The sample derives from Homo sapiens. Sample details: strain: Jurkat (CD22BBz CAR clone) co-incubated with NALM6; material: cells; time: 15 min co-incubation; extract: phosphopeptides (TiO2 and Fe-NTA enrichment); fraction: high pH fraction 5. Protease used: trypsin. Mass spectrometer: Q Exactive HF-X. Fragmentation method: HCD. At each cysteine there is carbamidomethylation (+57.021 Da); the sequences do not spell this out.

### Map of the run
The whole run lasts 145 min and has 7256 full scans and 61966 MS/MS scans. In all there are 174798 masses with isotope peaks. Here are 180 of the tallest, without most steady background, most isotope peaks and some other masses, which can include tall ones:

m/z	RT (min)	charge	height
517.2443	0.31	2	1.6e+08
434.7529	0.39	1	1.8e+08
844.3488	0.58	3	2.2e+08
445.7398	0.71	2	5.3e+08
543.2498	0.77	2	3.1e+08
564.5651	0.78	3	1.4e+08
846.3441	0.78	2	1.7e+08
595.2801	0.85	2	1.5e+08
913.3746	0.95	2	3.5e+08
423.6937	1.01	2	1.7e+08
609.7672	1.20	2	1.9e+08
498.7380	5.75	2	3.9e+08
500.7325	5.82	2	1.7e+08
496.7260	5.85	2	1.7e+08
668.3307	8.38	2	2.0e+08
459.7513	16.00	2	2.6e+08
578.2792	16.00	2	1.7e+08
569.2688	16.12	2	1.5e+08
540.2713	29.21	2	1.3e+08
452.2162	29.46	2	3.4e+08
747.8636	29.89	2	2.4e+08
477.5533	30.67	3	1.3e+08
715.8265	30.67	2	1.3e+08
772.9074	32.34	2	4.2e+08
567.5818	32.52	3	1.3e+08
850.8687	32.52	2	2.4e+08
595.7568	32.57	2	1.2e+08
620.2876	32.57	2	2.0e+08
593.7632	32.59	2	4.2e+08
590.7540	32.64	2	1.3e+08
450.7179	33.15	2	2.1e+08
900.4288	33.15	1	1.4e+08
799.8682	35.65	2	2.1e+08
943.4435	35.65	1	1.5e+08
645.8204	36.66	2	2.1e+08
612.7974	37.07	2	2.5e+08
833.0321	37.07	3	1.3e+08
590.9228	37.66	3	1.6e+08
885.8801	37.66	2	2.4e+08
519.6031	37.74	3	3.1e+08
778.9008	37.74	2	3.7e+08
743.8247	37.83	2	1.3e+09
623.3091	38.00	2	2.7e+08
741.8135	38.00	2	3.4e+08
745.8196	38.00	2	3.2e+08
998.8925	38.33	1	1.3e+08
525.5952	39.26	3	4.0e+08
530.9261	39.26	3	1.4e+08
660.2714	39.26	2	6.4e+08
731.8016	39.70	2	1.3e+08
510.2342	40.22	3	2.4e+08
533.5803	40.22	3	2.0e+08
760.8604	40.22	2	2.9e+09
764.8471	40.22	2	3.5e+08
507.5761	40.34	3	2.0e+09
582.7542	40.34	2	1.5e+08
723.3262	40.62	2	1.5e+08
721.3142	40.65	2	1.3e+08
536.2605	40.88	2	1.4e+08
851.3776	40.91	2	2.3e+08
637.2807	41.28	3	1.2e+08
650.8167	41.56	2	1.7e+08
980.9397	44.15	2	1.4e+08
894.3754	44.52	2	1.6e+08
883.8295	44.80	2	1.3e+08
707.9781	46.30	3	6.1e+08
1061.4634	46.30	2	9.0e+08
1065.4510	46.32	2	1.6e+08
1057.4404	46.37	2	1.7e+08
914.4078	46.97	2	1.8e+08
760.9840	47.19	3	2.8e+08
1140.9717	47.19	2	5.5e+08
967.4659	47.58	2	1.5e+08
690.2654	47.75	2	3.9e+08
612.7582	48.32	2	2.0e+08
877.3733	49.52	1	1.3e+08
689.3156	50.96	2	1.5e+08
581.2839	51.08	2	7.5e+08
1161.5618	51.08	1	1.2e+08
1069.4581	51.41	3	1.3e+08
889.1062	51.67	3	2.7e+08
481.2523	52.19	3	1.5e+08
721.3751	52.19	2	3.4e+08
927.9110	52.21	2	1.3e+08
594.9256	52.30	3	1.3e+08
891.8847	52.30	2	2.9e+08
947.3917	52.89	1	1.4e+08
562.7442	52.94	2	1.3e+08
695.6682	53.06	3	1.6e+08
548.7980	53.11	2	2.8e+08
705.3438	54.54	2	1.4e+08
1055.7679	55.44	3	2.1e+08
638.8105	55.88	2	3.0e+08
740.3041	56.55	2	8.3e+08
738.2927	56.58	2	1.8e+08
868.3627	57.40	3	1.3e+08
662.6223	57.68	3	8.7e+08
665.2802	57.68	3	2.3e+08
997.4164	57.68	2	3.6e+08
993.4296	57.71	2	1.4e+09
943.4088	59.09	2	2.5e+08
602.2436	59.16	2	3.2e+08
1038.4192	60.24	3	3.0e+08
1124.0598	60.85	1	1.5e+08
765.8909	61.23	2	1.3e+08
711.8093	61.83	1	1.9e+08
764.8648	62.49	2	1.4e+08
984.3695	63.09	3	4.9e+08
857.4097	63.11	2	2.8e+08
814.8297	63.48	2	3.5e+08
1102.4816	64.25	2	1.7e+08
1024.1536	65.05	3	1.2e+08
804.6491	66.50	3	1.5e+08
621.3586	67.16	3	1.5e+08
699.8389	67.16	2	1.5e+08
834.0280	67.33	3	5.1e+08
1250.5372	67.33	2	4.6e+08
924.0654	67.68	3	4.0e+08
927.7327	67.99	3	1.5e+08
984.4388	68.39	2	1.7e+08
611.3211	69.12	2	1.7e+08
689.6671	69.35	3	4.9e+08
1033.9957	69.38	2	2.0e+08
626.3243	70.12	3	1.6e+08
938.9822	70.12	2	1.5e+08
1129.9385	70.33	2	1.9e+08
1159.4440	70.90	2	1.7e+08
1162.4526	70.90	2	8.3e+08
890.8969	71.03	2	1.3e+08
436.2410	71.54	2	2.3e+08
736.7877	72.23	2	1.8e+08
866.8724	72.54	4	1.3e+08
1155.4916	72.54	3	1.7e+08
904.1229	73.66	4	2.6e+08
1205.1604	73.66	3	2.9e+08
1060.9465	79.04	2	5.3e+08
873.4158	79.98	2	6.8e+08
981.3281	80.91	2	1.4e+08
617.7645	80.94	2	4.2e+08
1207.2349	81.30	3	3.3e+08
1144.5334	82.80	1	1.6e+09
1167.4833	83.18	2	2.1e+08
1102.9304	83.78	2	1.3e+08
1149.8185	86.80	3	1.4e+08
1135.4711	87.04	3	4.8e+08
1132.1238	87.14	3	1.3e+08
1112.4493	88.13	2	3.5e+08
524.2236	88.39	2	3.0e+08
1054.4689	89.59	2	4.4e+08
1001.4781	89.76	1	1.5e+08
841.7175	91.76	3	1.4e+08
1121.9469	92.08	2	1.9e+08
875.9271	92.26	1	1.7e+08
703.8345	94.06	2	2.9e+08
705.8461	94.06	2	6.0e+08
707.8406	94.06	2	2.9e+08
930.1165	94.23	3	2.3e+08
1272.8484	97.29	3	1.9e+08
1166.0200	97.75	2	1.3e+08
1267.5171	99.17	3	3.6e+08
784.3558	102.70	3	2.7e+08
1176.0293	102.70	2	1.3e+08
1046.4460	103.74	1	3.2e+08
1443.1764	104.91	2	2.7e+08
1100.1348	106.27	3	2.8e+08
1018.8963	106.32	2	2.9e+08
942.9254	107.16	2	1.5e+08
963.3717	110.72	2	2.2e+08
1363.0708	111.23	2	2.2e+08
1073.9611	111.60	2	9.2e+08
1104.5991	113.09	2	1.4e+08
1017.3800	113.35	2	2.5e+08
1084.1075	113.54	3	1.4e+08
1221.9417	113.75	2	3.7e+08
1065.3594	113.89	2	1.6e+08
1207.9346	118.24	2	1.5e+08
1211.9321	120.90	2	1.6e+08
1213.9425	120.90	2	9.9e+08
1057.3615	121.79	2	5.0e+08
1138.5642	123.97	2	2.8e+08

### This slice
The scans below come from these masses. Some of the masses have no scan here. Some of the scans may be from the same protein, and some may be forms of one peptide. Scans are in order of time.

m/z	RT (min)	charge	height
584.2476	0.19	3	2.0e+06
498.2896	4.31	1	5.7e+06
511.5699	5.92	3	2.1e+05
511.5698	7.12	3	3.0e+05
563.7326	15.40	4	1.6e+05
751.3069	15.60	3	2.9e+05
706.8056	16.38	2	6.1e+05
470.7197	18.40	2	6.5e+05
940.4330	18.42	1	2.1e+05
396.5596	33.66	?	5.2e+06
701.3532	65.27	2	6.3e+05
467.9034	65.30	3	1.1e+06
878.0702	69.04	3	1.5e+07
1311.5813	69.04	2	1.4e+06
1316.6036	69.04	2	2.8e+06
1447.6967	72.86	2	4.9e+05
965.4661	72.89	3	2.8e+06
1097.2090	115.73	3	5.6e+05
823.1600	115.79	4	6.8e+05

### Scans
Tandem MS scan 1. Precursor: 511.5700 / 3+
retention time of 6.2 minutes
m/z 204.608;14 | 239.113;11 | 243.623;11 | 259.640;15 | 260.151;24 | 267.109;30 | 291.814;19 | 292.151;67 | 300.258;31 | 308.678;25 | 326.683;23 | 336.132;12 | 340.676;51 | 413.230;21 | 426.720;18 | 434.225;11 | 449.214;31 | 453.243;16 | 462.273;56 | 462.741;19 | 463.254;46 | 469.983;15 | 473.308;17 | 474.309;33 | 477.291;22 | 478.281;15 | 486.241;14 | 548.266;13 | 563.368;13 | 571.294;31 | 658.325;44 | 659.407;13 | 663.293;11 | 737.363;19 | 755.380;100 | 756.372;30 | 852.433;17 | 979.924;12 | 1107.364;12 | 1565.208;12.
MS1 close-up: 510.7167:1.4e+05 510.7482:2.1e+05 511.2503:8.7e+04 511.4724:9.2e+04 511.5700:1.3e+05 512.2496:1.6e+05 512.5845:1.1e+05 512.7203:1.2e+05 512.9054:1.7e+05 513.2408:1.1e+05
Peptide candidates: {"HK[Label:2H(4)]M[Oxidation]S[Phospho]PPPSGFGER[Label:13C(6)]": "90%"}
Source protein: Isoform 2 of Ribonucleoprotein PTB-binding 1 (RAVER1, Q8IY67-2)
Marked peaks:
mz,ion
571.294,y(5)
658.325,y(6) +S
755.380,y(7) +P
852.433,y(8) +P
426.720,y(8)++
737.363,y(7)-H2O
486.241,b(4)-H3PO4
243.623,b(4)-H3PO4++
292.151,b(5)-H3PO4++
340.676,b(6)-H3PO4++

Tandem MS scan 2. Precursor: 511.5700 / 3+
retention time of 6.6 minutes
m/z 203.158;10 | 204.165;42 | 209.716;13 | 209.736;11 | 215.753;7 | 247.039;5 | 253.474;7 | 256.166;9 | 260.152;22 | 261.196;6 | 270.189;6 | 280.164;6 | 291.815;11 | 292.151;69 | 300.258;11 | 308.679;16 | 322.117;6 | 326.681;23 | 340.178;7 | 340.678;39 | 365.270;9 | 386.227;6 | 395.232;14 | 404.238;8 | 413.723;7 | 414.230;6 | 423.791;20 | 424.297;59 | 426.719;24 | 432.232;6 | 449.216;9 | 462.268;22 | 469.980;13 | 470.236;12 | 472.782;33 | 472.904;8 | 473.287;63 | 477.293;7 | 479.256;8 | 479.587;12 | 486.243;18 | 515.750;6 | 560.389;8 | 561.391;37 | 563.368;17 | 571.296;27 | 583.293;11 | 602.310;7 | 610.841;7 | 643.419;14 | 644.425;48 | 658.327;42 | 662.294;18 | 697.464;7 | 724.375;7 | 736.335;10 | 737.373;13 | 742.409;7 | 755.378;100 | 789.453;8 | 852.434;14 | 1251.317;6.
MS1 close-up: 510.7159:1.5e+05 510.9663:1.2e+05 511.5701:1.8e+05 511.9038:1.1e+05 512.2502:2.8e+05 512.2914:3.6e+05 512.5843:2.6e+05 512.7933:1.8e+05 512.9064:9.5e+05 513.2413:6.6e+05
Same precursor as scan 1 and at about the same time. Recurring here: that scan's y(5), y(6), y(7), y(8) and y(8)++.
Peptide candidates: {"HK[Label:2H(4)]M[Oxidation]S[Phospho]PPPSGFGER[Label:13C(6)]": "99%"}
Source protein: Isoform 2 of Ribonucleoprotein PTB-binding 1 (RAVER1, Q8IY67-2)
Marked peaks:
mz,ion
571.296,y(5)
658.327,y(6) +S
755.378,y(7) +P
852.434,y(8) +P
426.719,y(8)++
270.189,b(2) +HK[Label:2H(4)]
737.373,y(7)-H2O
486.243,b(4)-H3PO4
583.293,b(5)-H3PO4
292.151,b(5)-H3PO4++
340.678,b(6)-H3PO4++

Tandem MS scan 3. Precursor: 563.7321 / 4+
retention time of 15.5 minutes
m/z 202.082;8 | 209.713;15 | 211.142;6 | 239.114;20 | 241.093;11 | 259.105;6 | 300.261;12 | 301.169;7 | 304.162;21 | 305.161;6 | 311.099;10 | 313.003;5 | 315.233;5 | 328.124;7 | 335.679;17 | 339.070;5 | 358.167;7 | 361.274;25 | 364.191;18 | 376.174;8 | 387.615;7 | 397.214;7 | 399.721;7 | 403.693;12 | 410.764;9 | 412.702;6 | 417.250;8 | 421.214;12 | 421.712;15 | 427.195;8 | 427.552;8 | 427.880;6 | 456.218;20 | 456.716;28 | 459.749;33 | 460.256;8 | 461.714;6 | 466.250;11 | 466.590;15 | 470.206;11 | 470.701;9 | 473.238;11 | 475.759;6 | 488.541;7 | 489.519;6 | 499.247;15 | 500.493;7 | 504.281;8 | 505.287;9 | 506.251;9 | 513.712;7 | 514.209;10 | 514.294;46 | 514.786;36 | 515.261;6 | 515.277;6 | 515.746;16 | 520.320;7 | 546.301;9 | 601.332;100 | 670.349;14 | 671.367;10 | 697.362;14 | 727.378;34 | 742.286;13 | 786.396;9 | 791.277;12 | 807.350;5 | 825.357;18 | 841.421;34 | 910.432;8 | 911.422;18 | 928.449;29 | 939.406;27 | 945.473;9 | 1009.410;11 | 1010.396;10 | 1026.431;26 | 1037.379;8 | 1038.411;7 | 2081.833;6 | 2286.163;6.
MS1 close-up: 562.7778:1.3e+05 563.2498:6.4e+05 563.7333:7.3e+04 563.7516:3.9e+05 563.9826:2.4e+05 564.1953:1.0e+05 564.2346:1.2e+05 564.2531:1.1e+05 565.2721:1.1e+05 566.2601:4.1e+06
Peptide candidates: {"THHCS[Phospho]EEK[Label:2H(4)]EDEDYM[Oxidation]PIK[Label:2H(4)]": "50%"}
Source protein: Peptidyl-prolyl cis-trans isomerase-like 4 (PPIL4, Q8WUA2), if the peptide is right
Marked peaks:
mz,ion
361.274,y(3) +PIK[Label:2H(4)]
671.367,y(5) +YM[Oxidation]
786.396,y(6) +D
515.746,y(8)++ +DE
239.114,b(2) +TH
376.174,b(3) +H
489.519,b(11)+++
791.277,b(12)++ +D
358.167,b(3)-H2O
742.286,b(12)-H3PO4++

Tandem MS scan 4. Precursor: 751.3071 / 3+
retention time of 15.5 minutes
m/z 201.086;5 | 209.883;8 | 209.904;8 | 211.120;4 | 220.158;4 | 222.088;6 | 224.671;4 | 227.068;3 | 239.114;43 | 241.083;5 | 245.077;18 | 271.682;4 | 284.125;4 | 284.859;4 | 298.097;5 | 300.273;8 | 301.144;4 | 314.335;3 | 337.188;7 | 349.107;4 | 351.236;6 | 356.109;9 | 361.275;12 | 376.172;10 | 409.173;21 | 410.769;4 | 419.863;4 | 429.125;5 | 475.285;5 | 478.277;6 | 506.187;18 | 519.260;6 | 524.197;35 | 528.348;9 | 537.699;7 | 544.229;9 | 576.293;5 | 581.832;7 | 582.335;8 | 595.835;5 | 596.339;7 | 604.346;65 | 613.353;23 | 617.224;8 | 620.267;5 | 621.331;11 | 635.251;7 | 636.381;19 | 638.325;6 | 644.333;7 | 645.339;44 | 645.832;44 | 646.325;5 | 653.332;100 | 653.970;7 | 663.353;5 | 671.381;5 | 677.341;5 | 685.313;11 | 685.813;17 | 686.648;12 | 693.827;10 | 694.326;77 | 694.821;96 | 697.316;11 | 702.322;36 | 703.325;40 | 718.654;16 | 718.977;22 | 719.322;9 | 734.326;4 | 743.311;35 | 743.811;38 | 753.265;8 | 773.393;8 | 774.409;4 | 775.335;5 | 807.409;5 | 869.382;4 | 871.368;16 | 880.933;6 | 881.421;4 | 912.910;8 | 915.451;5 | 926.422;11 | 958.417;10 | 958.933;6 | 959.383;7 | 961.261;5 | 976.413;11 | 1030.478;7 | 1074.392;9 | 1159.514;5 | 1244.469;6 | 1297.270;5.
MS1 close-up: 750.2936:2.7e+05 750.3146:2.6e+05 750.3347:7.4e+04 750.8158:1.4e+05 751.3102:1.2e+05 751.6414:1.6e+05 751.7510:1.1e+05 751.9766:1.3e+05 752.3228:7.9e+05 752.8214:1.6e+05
Peptide candidates: {"THHCS[Phospho]EEK[Label:2H(4)]EDEDYM[Oxidation]PIK[Label:2H(4)]": "40%"}
Source protein: Peptidyl-prolyl cis-trans isomerase-like 4 (PPIL4, Q8WUA2), if the peptide is right
Marked peaks:
mz,ion
361.275,y(3) +PIK[Label:2H(4)]
671.381,y(5) +YM[Oxidation]
915.451,y(7) +ED
1030.478,y(8) +D
1159.514,y(9) +E
646.325,y(10)++ +K[Label:2H(4)]
239.114,b(2) +TH
376.172,b(3) +H
702.322,y(11)-NH3++
958.417,y(15)-H3PO4++
211.120,a(2)
718.654,precursor-H3PO4+++

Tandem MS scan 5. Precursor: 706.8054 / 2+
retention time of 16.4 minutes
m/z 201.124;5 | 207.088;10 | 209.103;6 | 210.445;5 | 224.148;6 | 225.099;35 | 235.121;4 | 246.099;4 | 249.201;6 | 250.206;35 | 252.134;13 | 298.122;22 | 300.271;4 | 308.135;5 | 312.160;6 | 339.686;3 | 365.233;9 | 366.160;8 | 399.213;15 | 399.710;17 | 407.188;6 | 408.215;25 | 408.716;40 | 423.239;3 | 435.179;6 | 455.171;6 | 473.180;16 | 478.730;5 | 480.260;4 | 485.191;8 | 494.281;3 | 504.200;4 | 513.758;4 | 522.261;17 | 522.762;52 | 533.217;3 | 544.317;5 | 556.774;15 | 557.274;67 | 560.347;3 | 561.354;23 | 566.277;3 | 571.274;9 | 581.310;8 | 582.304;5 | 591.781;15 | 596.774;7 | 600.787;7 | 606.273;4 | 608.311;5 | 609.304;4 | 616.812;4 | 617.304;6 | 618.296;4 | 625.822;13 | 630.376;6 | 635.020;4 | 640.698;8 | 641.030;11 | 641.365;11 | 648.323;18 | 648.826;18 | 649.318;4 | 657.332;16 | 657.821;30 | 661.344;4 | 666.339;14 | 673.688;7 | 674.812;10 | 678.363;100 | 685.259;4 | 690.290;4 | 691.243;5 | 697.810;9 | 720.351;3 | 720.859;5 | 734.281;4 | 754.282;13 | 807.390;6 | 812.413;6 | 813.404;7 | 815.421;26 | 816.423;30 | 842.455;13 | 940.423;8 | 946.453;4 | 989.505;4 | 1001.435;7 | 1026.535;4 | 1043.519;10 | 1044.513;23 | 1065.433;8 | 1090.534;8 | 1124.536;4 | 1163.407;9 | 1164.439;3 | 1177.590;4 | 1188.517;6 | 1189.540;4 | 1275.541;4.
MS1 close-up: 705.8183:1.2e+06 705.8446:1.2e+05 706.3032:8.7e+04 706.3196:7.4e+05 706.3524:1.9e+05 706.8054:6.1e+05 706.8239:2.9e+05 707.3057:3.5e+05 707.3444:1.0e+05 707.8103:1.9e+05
Peptide candidates: {"HSTM[Oxidation]PDS[Phospho]PVDVK[Label:2H(4)]": "99%"}
Source protein: Protein CBFA2T1 (RUNX1T1, Q06455)
Marked peaks:
mz,ion
250.206,y(2) +VK[Label:2H(4)]
365.233,y(3) +D
561.354,y(5) +PV
940.423,y(8) +PDS[Phospho]
1188.517,y(10) +TM[Oxidation]
1275.541,y(11) +S
225.099,b(2) +HS
473.180,b(4) +TM[Oxidation]
685.259,b(6) +PD
1163.407,b(10)
630.376,y(6)-H3PO4
842.455,y(8)-H3PO4
1090.534,y(10)-H3PO4
207.088,b(2)-H2O
308.135,b(3)-H2O
455.171,b(4)-H2O
754.282,b(7)-H3PO4
1065.433,b(10)-H3PO4
533.217,b(10)-H3PO4++
657.821,precursor-H3PO4++
697.810,precursor-H2O++

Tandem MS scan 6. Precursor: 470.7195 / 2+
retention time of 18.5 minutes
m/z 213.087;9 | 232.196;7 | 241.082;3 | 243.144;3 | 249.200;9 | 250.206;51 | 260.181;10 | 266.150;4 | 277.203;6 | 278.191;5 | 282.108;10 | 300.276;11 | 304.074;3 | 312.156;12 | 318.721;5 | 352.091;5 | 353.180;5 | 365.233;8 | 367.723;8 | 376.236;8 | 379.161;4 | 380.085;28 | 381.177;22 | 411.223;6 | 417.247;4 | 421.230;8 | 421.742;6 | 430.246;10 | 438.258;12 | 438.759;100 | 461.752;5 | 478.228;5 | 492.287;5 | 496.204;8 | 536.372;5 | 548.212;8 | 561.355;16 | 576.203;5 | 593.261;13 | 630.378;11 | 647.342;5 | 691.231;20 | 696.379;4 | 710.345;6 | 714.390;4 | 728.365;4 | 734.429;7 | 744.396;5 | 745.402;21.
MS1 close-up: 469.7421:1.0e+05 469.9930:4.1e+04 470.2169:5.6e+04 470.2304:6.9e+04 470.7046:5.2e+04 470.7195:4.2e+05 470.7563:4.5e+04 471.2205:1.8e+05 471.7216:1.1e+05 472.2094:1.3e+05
Against scan 5, the neutral mass is about 472.17 Da lighter. Shared peaks include that scan's y(2), y(3) and y(5). Moved by the same mass: that scan's b(6) to 213.087 (b(2) here), b(10) to 691.231 (b(6) here).
Peptide candidates: {"PDS[Phospho]PVDVK[Label:2H(4)]": "99%"}
Source protein: Protein CBFA2T1 (RUNX1T1, Q06455)
Marked peaks:
mz,ion
250.206,y(2) +VK[Label:2H(4)]
365.233,y(3) +D
561.355,y(5) +PV
213.087,b(2) +PD
380.085,b(3) +S[Phospho]
576.203,b(5) +PV
691.231,b(6) +D
232.196,y(2)-H2O
630.378,y(6)-H3PO4
710.345,y(6)-H2O
745.402,y(7)-H3PO4
282.108,b(3)-H3PO4
379.161,b(4)-H3PO4
478.228,b(5)-H3PO4
593.261,b(6)-H3PO4
352.091,a(3)
548.212,a(5)
312.156,internal-PVD
411.223,internal-PVDV

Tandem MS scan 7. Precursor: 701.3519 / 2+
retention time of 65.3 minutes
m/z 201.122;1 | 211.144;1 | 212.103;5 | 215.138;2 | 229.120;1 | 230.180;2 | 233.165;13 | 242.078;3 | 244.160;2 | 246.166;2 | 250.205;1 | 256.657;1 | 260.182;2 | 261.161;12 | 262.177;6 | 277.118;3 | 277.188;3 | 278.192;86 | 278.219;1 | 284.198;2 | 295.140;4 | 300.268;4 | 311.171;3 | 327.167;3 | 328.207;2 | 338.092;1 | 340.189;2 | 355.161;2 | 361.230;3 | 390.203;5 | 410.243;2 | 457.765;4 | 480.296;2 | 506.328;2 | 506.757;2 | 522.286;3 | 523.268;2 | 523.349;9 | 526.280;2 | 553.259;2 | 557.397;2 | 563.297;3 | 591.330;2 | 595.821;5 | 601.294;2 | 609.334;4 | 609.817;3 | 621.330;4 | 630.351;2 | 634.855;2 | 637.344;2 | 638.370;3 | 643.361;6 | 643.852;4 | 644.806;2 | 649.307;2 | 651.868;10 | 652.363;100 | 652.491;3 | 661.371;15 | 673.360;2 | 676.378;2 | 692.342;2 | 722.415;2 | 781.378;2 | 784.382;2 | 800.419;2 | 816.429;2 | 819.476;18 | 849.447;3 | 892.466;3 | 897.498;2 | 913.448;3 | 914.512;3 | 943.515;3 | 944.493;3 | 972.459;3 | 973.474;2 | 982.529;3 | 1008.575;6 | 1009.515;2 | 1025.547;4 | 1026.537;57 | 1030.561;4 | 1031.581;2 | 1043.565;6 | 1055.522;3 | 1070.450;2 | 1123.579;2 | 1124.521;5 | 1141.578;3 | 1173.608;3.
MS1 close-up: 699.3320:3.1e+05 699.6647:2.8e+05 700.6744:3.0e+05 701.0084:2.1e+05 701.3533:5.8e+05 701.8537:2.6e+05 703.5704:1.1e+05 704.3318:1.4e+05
Peptide candidates: {"IFEYLDR[Label:13C(6)]T[Phospho]PR[Label:13C(6)]": "99%"}
Source protein: Antigen peptide transporter 1 (TAP1, Q03518)
Marked peaks:
mz,ion
278.192,y(2) +PR[Label:13C(6)]
621.330,y(4) +R[Label:13C(6)]T[Phospho]
849.447,y(6) +LD
506.757,y(7)++ +Y
644.806,y(9)++ +FE
261.161,b(2) +IF
390.203,b(3) +E
553.259,b(4) +Y
781.378,b(6) +LD
943.515,b(7) +R[Label:13C(6)]
1124.521,b(8) +T[Phospho]
260.182,y(2)-H2O
361.230,y(3)-H3PO4
523.349,y(4)-H3PO4
638.370,y(5)-H3PO4
914.512,y(7)-H3PO4
457.765,y(7)-H3PO4++
1043.565,y(8)-H3PO4
522.286,y(8)-H3PO4++
595.821,y(9)-H3PO4++
1026.537,b(8)-H3PO4
1123.579,b(9)-H3PO4
233.165,a(2)
652.363,precursor-H3PO4++
692.342,precursor-H2O++
201.122,internal-LD-CO
229.120,internal-LD
277.118,internal-FE

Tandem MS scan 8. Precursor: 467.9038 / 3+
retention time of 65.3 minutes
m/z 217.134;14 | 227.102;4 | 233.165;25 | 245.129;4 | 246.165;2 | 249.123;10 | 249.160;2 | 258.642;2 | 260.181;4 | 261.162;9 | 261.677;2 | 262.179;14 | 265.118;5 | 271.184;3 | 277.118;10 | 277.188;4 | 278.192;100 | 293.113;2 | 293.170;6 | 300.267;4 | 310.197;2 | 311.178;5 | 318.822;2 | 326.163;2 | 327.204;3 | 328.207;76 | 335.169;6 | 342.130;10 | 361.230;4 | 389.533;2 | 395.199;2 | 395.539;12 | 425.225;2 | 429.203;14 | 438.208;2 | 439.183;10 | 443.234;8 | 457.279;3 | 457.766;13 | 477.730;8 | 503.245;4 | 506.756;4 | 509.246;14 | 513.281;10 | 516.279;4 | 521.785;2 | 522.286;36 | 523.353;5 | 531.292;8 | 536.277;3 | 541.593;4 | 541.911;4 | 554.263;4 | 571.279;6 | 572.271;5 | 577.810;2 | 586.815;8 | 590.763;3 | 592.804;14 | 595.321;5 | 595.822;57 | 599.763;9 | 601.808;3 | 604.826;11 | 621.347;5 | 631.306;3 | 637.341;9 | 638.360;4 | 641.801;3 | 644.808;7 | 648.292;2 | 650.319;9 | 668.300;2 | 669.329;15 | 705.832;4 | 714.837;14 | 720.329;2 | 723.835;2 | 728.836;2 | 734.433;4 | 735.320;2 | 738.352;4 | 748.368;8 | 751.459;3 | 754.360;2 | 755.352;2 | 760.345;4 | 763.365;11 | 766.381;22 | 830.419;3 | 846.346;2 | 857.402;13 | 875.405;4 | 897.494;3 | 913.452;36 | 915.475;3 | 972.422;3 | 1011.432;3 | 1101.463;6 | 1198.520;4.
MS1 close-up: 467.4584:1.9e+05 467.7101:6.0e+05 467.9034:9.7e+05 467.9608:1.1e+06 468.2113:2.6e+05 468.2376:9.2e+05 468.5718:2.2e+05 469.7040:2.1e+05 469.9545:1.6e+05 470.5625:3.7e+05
Same neutral mass as scan 7, at another charge and at about the same time. Recurring here: scan 7's b(2), y(2), y(7)++ and y(9)++.
Peptide candidates: {"IFEYLDR[Label:13C(6)]T[Phospho]PR[Label:13C(6)]": "99%"}
Source protein: Antigen peptide transporter 1 (TAP1, Q03518)
Marked peaks:
mz,ion
278.192,y(2) +PR[Label:13C(6)]
425.225,y(6)++
506.756,y(7)++ +Y
571.279,y(8)++ +E
644.808,y(9)++ +F
261.162,b(2) +IF
260.181,y(2)-H2O
361.230,y(3)-H3PO4
523.353,y(4)-H3PO4
262.179,y(4)-H3PO4++
751.459,y(6)-H3PO4
457.766,y(7)-H3PO4++
522.286,y(8)-H3PO4++
595.822,y(9)-H3PO4++
763.365,b(6)-H2O
233.165,a(2)

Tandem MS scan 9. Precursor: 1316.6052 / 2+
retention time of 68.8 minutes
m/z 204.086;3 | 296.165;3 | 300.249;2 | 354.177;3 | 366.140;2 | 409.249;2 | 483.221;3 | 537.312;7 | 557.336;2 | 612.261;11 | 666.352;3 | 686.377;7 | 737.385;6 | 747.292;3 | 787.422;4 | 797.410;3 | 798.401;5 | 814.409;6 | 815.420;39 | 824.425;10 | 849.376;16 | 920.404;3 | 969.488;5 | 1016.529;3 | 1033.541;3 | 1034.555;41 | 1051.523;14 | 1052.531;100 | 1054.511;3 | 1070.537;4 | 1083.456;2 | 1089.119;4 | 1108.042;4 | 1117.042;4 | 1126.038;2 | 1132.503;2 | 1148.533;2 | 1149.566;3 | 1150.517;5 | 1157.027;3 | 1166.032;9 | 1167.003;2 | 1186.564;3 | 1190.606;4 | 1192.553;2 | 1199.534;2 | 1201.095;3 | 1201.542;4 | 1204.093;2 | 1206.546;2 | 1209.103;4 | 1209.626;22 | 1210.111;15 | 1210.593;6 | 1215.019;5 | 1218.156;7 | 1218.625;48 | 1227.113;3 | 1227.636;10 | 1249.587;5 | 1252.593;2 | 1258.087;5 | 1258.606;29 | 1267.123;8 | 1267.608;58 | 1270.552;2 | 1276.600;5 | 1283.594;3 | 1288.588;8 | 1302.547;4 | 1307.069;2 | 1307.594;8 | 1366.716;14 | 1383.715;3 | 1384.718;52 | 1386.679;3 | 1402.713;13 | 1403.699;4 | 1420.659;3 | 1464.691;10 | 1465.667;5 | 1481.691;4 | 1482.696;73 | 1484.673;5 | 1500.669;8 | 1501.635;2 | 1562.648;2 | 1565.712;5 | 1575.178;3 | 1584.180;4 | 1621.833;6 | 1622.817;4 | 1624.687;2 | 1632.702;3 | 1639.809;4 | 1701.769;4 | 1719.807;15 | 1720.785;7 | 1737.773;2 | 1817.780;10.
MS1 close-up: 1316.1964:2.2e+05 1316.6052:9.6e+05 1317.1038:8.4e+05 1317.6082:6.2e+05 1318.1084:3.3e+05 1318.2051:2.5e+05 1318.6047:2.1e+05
Peptide candidates: {"K[Label:2H(4)]APAGQEEPGT[Phospho]PPSS[Phospho]PLSAEQLDR[Label:13C(6)]": "95%"}
Source protein: Uracil-DNA glycosylase (UNG, P13051)
Marked peaks:
mz,ion
296.165,y(2) +DR[Label:13C(6)]
409.249,y(3) +L
537.312,y(4) +Q
666.352,y(5) +E
737.385,y(6) +A
824.425,y(7) +S
1034.555,y(9) +PL
1201.542,y(10) +S[Phospho]
1288.588,y(11) +S
1482.696,y(13) +PP
1817.780,y(16) +PGT[Phospho]
1215.019,y(22)++
557.336,b(6)
686.377,b(7) +E
815.420,b(8) +E
969.488,b(10) +PG
1150.517,b(11) +T[Phospho]
1190.606,y(11)-H3PO4
1384.718,y(13)-H3PO4
1464.691,y(13)-H2O
1465.667,y(13)-NH3
1565.712,y(14)-H3PO4
1719.807,y(16)-H3PO4
1166.032,y(22)-H3PO4++
797.410,b(8)-H2O
798.401,b(8)-NH3
1052.531,b(11)-H3PO4
1132.503,b(11)-H2O
1149.566,b(12)-H3PO4
1500.669,b(15)-H3PO4
787.422,a(8)
1267.608,precursor-H3PO4++
1307.594,precursor-H2O++
354.177,internal-PAGQ
483.221,internal-PAGQE
612.261,internal-PAGQEE

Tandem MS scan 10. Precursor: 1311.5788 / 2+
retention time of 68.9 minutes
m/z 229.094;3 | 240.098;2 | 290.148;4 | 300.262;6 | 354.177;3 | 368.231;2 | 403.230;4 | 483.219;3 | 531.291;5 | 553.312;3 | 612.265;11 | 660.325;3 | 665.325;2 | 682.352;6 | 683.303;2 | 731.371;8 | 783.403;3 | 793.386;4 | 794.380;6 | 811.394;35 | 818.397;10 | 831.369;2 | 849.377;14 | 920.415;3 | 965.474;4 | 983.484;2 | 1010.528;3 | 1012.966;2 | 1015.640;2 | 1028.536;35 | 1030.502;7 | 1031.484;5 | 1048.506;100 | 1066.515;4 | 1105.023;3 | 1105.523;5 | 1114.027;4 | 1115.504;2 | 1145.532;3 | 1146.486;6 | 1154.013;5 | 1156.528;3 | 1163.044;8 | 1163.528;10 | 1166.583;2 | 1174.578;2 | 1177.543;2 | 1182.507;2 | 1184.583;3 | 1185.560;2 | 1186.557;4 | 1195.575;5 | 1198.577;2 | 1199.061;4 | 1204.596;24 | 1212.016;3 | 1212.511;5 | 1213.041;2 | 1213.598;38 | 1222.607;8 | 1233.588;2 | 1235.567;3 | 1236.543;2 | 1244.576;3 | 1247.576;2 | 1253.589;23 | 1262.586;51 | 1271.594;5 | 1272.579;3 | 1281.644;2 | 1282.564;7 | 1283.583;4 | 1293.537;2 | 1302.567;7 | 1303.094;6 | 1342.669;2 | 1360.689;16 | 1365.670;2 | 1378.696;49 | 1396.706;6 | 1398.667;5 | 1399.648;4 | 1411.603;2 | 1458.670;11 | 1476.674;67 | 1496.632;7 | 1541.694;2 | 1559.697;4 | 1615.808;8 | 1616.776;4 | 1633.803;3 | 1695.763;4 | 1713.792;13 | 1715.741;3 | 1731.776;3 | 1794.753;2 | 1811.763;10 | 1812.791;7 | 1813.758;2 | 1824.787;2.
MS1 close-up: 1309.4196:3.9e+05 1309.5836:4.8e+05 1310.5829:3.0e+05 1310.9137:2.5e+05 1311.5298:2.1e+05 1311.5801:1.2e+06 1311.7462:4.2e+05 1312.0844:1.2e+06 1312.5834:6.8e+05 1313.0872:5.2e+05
Peptide candidates: {"KAPAGQEEPGT[Phospho]PPSS[Phospho]PLSAEQLDR": "55%", "KAPAGQEEPGT[Phospho]PPS[Phospho]SPLSAEQLDR": "40%"}
The site of the modification is ambiguous.
Source protein: Uracil-DNA glycosylase (UNG, P13051)
Marked peaks, taking the likeliest candidate:
mz,ion
290.148,y(2) +DR
403.230,y(3) +L
531.291,y(4) +Q
660.325,y(5) +E
731.371,y(6) +A
818.397,y(7) +S
1028.536,y(9) +PL
1282.564,y(11) +SS[Phospho]
1476.674,y(13) +PP
1811.763,y(16) +PGT[Phospho]
1212.016,y(22)++
368.231,b(4)
553.312,b(6) +GQ
682.352,b(7) +E
811.394,b(8) +E
965.474,b(10) +PG
1146.486,b(11) +T[Phospho]
1010.528,y(9)-H2O
1177.543,y(10)-H2O
1184.583,y(11)-H3PO4
1281.644,y(12)-H3PO4
1378.696,y(13)-H3PO4
1458.670,y(13)-H2O
1559.697,y(14)-H3PO4
1713.792,y(16)-H3PO4
1794.753,y(16)-NH3
665.325,b(7)-NH3
793.386,b(8)-H2O
794.380,b(8)-NH3
1048.506,b(11)-H3PO4
1496.632,b(15)-H3PO4
783.403,a(8)
1262.586,precursor-H3PO4++
1302.567,precursor-H2O++
354.177,internal-PAGQ
483.219,internal-PAGQE
612.265,internal-PAGQEE
1212.511,y(22)++ isotope

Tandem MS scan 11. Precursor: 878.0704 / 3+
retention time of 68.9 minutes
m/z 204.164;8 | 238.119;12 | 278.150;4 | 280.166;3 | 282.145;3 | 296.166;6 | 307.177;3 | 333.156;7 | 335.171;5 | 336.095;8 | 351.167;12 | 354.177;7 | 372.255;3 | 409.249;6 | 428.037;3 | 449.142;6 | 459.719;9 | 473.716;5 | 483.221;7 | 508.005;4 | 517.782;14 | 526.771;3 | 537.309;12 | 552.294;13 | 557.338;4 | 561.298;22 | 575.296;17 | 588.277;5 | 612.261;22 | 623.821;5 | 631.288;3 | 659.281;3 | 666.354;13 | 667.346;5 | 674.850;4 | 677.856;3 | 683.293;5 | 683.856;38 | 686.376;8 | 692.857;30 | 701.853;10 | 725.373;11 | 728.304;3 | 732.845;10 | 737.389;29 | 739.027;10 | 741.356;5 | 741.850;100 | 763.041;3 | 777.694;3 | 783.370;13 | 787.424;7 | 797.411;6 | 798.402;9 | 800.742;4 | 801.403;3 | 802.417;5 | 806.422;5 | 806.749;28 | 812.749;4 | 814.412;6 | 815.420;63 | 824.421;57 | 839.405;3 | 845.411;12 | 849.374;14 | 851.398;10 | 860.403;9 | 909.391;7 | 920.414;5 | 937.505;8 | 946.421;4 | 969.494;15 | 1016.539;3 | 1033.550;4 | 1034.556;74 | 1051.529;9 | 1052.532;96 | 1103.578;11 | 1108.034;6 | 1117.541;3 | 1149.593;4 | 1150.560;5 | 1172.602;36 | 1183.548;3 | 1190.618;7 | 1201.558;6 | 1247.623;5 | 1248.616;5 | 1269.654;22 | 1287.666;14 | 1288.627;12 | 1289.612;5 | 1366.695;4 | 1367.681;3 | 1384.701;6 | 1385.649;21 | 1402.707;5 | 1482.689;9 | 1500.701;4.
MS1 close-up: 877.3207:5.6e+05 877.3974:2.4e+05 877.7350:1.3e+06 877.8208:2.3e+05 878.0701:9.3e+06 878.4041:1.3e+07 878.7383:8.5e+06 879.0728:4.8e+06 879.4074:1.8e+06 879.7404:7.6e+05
Same neutral mass as scan 9, in a different charge state and at about the same time. The peaks in common include that scan's y(3), y(4), y(5), y(6), y(7), y(9), y(10) and y(13).
Peptide candidates: {"K[Label:2H(4)]APAGQEEPGT[Phospho]PPSS[Phospho]PLSAEQLDR[Label:13C(6)]": "99%"}
Source protein: Uracil-DNA glycosylase (UNG, P13051)
Marked peaks:
mz,ion
296.166,y(2) +DR[Label:13C(6)]
409.249,y(3) +L
537.309,y(4) +Q
666.354,y(5) +E
737.389,y(6) +A
824.421,y(7) +S
937.505,y(8) +L
1034.556,y(9) +P
517.782,y(9)++
1201.558,y(10) +S[Phospho]
1385.649,y(12) +PS
1482.689,y(13) +P
741.850,y(13)++
909.391,y(16)++ +PGT[Phospho]
204.164,b(2) +K[Label:2H(4)]A
372.255,b(4) +PA
557.338,b(6) +GQ
686.376,b(7) +E
815.420,b(8) +E
969.494,b(10) +PG
1016.539,y(9)-H2O
1103.578,y(10)-H3PO4
1183.548,y(10)-H2O
552.294,y(10)-H3PO4++
1190.618,y(11)-H3PO4
1287.666,y(12)-H3PO4
692.857,y(13)-H3PO4++
732.845,y(13)-H2O++
783.370,y(14)-H3PO4++
860.403,y(16)-H3PO4++
797.411,b(8)-H2O
1052.532,b(11)-H3PO4
526.771,b(11)-H3PO4++
1149.593,b(12)-H3PO4
575.296,b(12)-H3PO4++
623.821,b(13)-H3PO4++
787.424,a(8)
845.411,precursor-H3PO4+++
282.145,internal-PPS
336.095,internal-PGT[Phospho]
354.177,internal-PAGQ
449.142,internal-PPSS[Phospho]
483.221,internal-PAGQE
612.261,internal-PAGQEE
659.281,internal-PPSS[Phospho]PL

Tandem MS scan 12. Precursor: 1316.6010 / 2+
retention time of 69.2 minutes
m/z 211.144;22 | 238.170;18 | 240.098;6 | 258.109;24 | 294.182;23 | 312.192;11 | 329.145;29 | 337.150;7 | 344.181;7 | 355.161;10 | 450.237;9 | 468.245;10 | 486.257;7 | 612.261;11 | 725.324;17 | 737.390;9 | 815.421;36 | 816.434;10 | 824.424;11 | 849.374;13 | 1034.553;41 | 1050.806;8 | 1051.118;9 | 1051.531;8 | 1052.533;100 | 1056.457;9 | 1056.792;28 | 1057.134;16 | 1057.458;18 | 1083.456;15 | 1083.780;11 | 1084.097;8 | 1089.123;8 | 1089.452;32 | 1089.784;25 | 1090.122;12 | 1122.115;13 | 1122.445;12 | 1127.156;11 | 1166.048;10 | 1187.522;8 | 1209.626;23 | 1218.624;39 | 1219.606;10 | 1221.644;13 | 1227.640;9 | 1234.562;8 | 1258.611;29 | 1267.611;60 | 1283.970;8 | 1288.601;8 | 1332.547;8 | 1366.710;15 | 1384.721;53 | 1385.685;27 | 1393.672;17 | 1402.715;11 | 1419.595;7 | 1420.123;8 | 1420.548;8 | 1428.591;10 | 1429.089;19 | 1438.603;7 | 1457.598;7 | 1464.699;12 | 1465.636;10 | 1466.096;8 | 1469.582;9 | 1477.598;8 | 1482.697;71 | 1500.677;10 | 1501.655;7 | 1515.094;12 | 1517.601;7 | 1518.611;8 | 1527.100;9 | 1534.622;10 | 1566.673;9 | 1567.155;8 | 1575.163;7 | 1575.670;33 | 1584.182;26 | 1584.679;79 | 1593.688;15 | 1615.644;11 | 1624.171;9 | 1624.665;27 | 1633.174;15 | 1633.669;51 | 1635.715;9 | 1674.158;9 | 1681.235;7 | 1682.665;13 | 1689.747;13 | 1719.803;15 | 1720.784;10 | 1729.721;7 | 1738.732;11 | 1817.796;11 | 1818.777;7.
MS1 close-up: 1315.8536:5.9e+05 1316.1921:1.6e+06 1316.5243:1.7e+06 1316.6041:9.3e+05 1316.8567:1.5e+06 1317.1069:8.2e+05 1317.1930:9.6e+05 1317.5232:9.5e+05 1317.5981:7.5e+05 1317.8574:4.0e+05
Same neutral mass as scan 11, at another charge and at about the same time. The peaks in common include scan 11's b(8), y(6), y(7), y(9) and y(13).
Peptide candidates: {"K[Label:2H(4)]APAGQEEPGT[Phospho]PPSS[Phospho]PLSAEQLDR[Label:13C(6)]": "80%", "K[Label:2H(4)]APAGQEEPGT[Phospho]PPS[Phospho]SPLSAEQLDR[Label:13C(6)]": "10%"}
The site of the modification is ambiguous.
Source protein: Uracil-DNA glycosylase (UNG, P13051)
Marked peaks, taking the likeliest candidate:
mz,ion
737.390,y(6)
824.424,y(7) +S
1034.553,y(9) +PL
1288.601,y(11) +SS[Phospho]
1482.697,y(13) +PP
1817.796,y(16) +PGT[Phospho]
815.421,b(8)
1384.721,y(13)-H3PO4
1464.699,y(13)-H2O
1719.803,y(16)-H3PO4
1166.048,y(22)-H3PO4++
1052.533,b(11)-H3PO4
1500.677,b(15)-H3PO4
1267.611,precursor-H3PO4++
329.145,internal-AEQ
612.261,internal-PAGQEE

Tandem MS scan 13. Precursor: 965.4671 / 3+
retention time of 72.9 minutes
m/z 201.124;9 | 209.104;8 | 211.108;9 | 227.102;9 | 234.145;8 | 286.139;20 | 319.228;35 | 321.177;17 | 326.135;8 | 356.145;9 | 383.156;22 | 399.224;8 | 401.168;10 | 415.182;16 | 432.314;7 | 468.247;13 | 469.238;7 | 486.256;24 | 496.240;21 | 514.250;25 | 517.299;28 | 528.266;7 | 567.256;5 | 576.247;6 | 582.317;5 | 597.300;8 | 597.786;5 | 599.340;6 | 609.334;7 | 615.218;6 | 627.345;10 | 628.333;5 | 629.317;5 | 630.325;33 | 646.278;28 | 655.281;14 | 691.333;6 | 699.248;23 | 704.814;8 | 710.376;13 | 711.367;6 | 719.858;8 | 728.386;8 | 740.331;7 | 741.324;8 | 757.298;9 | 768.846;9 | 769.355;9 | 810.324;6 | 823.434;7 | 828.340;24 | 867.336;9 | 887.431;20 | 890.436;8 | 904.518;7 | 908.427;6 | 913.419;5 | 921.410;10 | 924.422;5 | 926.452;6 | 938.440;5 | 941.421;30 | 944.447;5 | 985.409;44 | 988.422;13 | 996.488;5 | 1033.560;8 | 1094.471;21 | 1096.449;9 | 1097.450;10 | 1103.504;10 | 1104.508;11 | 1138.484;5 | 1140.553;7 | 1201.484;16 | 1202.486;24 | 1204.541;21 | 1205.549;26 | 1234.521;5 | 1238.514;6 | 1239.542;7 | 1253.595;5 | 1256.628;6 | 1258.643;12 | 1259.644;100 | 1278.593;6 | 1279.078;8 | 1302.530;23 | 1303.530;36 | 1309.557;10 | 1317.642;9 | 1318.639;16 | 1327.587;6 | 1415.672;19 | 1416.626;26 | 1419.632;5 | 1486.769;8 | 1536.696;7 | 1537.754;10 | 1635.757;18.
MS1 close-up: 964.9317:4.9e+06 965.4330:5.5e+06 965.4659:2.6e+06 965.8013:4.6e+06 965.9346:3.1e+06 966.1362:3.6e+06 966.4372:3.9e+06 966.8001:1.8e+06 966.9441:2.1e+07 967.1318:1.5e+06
Peptide candidates: {"HAPS[Phospho]PEPAVQGTGVAGVPEESGDAAAIPAK[Label:2H(4)]": "90%"}
Source protein: Uracil-DNA glycosylase (UNG, P13051)
Marked peaks:
mz,ion
319.228,y(3) +PAK[Label:2H(4)]
432.314,y(4) +I
1033.560,y(11)
1259.644,y(13) +PE
630.325,y(13)++
1486.769,y(16) +AGV
209.104,b(2) +HA
699.248,b(6)
867.336,b(8) +PA
1094.471,b(10) +VQ
576.247,b(11)++ +G
1309.557,b(13) +TG
655.281,b(13)++
704.814,b(14)++ +V
740.331,b(15)++ +A
1536.696,b(16) +G
768.846,b(16)++
1635.757,b(17) +V
769.355,b(8)-H3PO4
996.488,b(10)-H3PO4
1234.521,b(12)-H2O
646.278,b(13)-H2O++
719.858,b(16)-H3PO4++
356.145,internal-PEE

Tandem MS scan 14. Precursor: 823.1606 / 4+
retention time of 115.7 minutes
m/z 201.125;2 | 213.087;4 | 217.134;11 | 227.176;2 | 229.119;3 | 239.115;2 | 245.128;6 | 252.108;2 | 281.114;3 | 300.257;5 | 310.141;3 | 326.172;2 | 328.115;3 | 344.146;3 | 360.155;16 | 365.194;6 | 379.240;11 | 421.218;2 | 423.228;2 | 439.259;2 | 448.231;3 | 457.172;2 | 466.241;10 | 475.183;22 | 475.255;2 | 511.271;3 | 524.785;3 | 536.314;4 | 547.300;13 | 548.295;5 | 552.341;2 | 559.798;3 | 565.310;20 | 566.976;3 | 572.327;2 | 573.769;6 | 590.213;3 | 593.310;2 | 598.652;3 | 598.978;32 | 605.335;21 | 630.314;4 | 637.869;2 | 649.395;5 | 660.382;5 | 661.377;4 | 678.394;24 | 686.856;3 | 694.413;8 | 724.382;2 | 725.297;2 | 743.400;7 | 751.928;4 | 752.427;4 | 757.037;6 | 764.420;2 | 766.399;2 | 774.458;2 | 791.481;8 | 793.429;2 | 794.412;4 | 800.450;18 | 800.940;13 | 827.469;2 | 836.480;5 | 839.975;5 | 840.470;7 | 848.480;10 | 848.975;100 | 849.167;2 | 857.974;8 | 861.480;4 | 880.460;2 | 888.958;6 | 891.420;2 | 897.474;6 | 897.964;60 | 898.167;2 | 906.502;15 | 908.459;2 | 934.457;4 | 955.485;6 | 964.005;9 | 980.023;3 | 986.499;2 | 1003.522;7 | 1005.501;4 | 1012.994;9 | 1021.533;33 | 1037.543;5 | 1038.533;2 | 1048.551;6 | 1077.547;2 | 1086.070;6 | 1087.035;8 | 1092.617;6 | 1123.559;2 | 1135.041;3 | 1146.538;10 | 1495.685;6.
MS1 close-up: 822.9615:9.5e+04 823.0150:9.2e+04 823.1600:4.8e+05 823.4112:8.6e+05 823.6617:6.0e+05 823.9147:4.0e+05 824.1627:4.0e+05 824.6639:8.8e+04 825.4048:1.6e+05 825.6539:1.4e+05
Peptide candidates: {"INHTVILDDPFDDPPDLLIPDR[Label:13C(6)]S[Phospho]PEPTR[Label:13C(6)]": "99%"}
Source protein: Peptidyl-prolyl cis-trans isomerase-like 4 (PPIL4, Q8WUA2)
Marked peaks:
mz,ion
379.240,y(3) +PTR[Label:13C(6)]
605.335,y(5) +PE
934.457,y(7) +R[Label:13C(6)]S[Phospho]
1146.538,y(9) +PD
573.769,y(9)++
630.314,y(10)++ +I
686.856,y(11)++ +L
743.400,y(12)++ +L
897.964,y(15)++ +PPD
598.978,y(15)+++
955.485,y(16)++ +D
1012.994,y(17)++ +D
1135.041,y(19)++ +PF
757.037,y(19)+++
365.194,b(3) +INH
466.241,b(4) +T
565.310,b(5) +V
678.394,b(6) +I
791.481,b(7) +L
906.502,b(8) +D
1021.533,b(9) +D
511.271,b(9)++
559.798,b(10)++ +P
836.480,y(7)-H3PO4
1048.551,y(9)-H3PO4
524.785,y(9)-H3PO4++
637.869,y(11)-H3PO4++
694.413,y(12)-H3PO4++
751.928,y(13)-H3PO4++
800.450,y(14)-H3PO4++
848.975,y(15)-H3PO4++
888.958,y(15)-H2O++
964.005,y(17)-H3PO4++
1037.543,y(18)-H3PO4++
1086.070,y(19)-H3PO4++
448.231,b(4)-H2O
547.300,b(5)-H2O
660.382,b(6)-H2O
774.458,b(7)-NH3
1003.522,b(9)-H2O
201.125,internal-TV
213.087,internal-DP
217.134,internal-PF-CO
227.176,internal-IL
229.119,internal-LD
239.115,internal-HT
245.128,internal-PF
252.108,internal-NH
310.141,internal-DPP
326.172,internal-PDL
328.115,internal-DDP
344.146,internal-LDD
360.155,internal-DPF
423.228,internal-PPDL
439.259,internal-PDLL
475.183,internal-DDPF
552.341,internal-PDLLI
649.395,internal-PPDLLI
752.427,y(13)-H3PO4++ isotope

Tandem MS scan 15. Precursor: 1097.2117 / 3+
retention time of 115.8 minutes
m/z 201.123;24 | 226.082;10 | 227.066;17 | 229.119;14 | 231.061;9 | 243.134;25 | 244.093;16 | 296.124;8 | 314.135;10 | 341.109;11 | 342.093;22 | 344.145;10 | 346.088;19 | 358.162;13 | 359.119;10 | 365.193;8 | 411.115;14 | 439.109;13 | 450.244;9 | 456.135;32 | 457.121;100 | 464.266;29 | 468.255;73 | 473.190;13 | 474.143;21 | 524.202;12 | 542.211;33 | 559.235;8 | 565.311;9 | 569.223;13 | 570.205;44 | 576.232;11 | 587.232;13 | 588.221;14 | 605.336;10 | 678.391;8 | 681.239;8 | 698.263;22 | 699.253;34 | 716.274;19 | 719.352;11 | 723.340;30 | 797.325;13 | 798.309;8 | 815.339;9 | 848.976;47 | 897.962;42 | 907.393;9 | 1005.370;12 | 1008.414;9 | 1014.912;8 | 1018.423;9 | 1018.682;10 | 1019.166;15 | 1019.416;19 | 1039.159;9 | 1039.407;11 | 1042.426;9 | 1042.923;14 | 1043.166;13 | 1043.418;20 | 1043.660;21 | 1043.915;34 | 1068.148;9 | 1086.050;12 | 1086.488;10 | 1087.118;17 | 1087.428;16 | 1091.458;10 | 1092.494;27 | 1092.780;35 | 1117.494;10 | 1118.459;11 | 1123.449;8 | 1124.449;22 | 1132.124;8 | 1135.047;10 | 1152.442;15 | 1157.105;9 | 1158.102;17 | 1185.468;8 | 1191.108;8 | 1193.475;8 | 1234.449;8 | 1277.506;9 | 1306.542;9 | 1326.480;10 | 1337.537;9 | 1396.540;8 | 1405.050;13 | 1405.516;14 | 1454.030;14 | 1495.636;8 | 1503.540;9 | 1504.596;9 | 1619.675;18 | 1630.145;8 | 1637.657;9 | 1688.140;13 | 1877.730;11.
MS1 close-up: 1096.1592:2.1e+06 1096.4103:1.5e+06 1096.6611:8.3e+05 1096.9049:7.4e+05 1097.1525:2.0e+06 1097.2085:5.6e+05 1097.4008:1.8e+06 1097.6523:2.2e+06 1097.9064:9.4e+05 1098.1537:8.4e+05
Same neutral mass as scan 14, in a different charge state and at about the same time. Shared peaks include scan 14's b(3), b(5), b(6), y(5), y(15)++ and y(19)++.
Peptide candidates: {"INHTVILDDPFDDPPDLLIPDR[Label:13C(6)]S[Phospho]PEPTR[Label:13C(6)]": "60%"}
Source protein: Peptidyl-prolyl cis-trans isomerase-like 4 (PPIL4, Q8WUA2), if the peptide is right
Marked peaks:
mz,ion
605.336,y(5)
897.962,y(15)++
1135.047,y(19)++
365.193,b(3) +INH
565.311,b(5) +TV
678.391,b(6) +I
848.976,y(15)-H3PO4++
1086.050,y(19)-H3PO4++

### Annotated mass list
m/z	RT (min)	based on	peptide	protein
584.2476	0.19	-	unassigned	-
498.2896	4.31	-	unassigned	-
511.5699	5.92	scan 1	HK[Label:2H(4)]M[Oxidation]S[Phospho]PPPSGFGER[Label:13C(6)]	RAVER1
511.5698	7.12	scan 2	HK[Label:2H(4)]M[Oxidation]S[Phospho]PPPSGFGER[Label:13C(6)]	RAVER1
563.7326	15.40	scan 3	THHCS[Phospho]EEK[Label:2H(4)]EDEDYM[Oxidation]PIK[Label:2H(4)] (uncertain)	PPIL4, if the peptide is right
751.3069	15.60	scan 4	THHCS[Phospho]EEK[Label:2H(4)]EDEDYM[Oxidation]PIK[Label:2H(4)] (only a guess)	PPIL4, if the peptide is right
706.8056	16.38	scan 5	HSTM[Oxidation]PDS[Phospho]PVDVK[Label:2H(4)]	RUNX1T1
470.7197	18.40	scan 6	PDS[Phospho]PVDVK[Label:2H(4)]	RUNX1T1
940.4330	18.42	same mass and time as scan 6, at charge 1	PDS[Phospho]PVDVK[Label:2H(4)]	RUNX1T1
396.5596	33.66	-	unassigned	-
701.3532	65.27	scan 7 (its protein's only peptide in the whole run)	IFEYLDR[Label:13C(6)]T[Phospho]PR[Label:13C(6)]	TAP1 (rests on one peptide)
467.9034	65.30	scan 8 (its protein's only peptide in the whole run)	IFEYLDR[Label:13C(6)]T[Phospho]PR[Label:13C(6)]	TAP1 (rests on one peptide)
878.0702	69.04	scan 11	K[Label:2H(4)]APAGQEEPGT[Phospho]PPSS[Phospho]PLSAEQLDR[Label:13C(6)]	UNG
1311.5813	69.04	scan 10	KAPAGQEEPGT[Phospho]PPSS[Phospho]PLSAEQLDR (site uncertain)	UNG
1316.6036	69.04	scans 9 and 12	K[Label:2H(4)]APAGQEEPGT[Phospho]PPSS[Phospho]PLSAEQLDR[Label:13C(6)]	UNG
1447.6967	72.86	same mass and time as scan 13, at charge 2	HAPS[Phospho]PEPAVQGTGVAGVPEESGDAAAIPAK[Label:2H(4)]	UNG
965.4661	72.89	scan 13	HAPS[Phospho]PEPAVQGTGVAGVPEESGDAAAIPAK[Label:2H(4)]	UNG
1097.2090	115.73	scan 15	INHTVILDDPFDDPPDLLIPDR[Label:13C(6)]S[Phospho]PEPTR[Label:13C(6)] (uncertain)	PPIL4, if the peptide is right
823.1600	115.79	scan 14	INHTVILDDPFDDPPDLLIPDR[Label:13C(6)]S[Phospho]PEPTR[Label:13C(6)]	PPIL4

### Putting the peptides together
- Scans 5 and 6: 2 peptides of Protein CBFA2T1 (RUNX1T1, Q06455). These scans cover residues 35-46 of its 604 residues.
- Scans 9, 10, 11, 12 and 13: 2 peptides of Uracil-DNA glycosylase (UNG, P13051). These scans cover residues 20-73 of its 313 residues.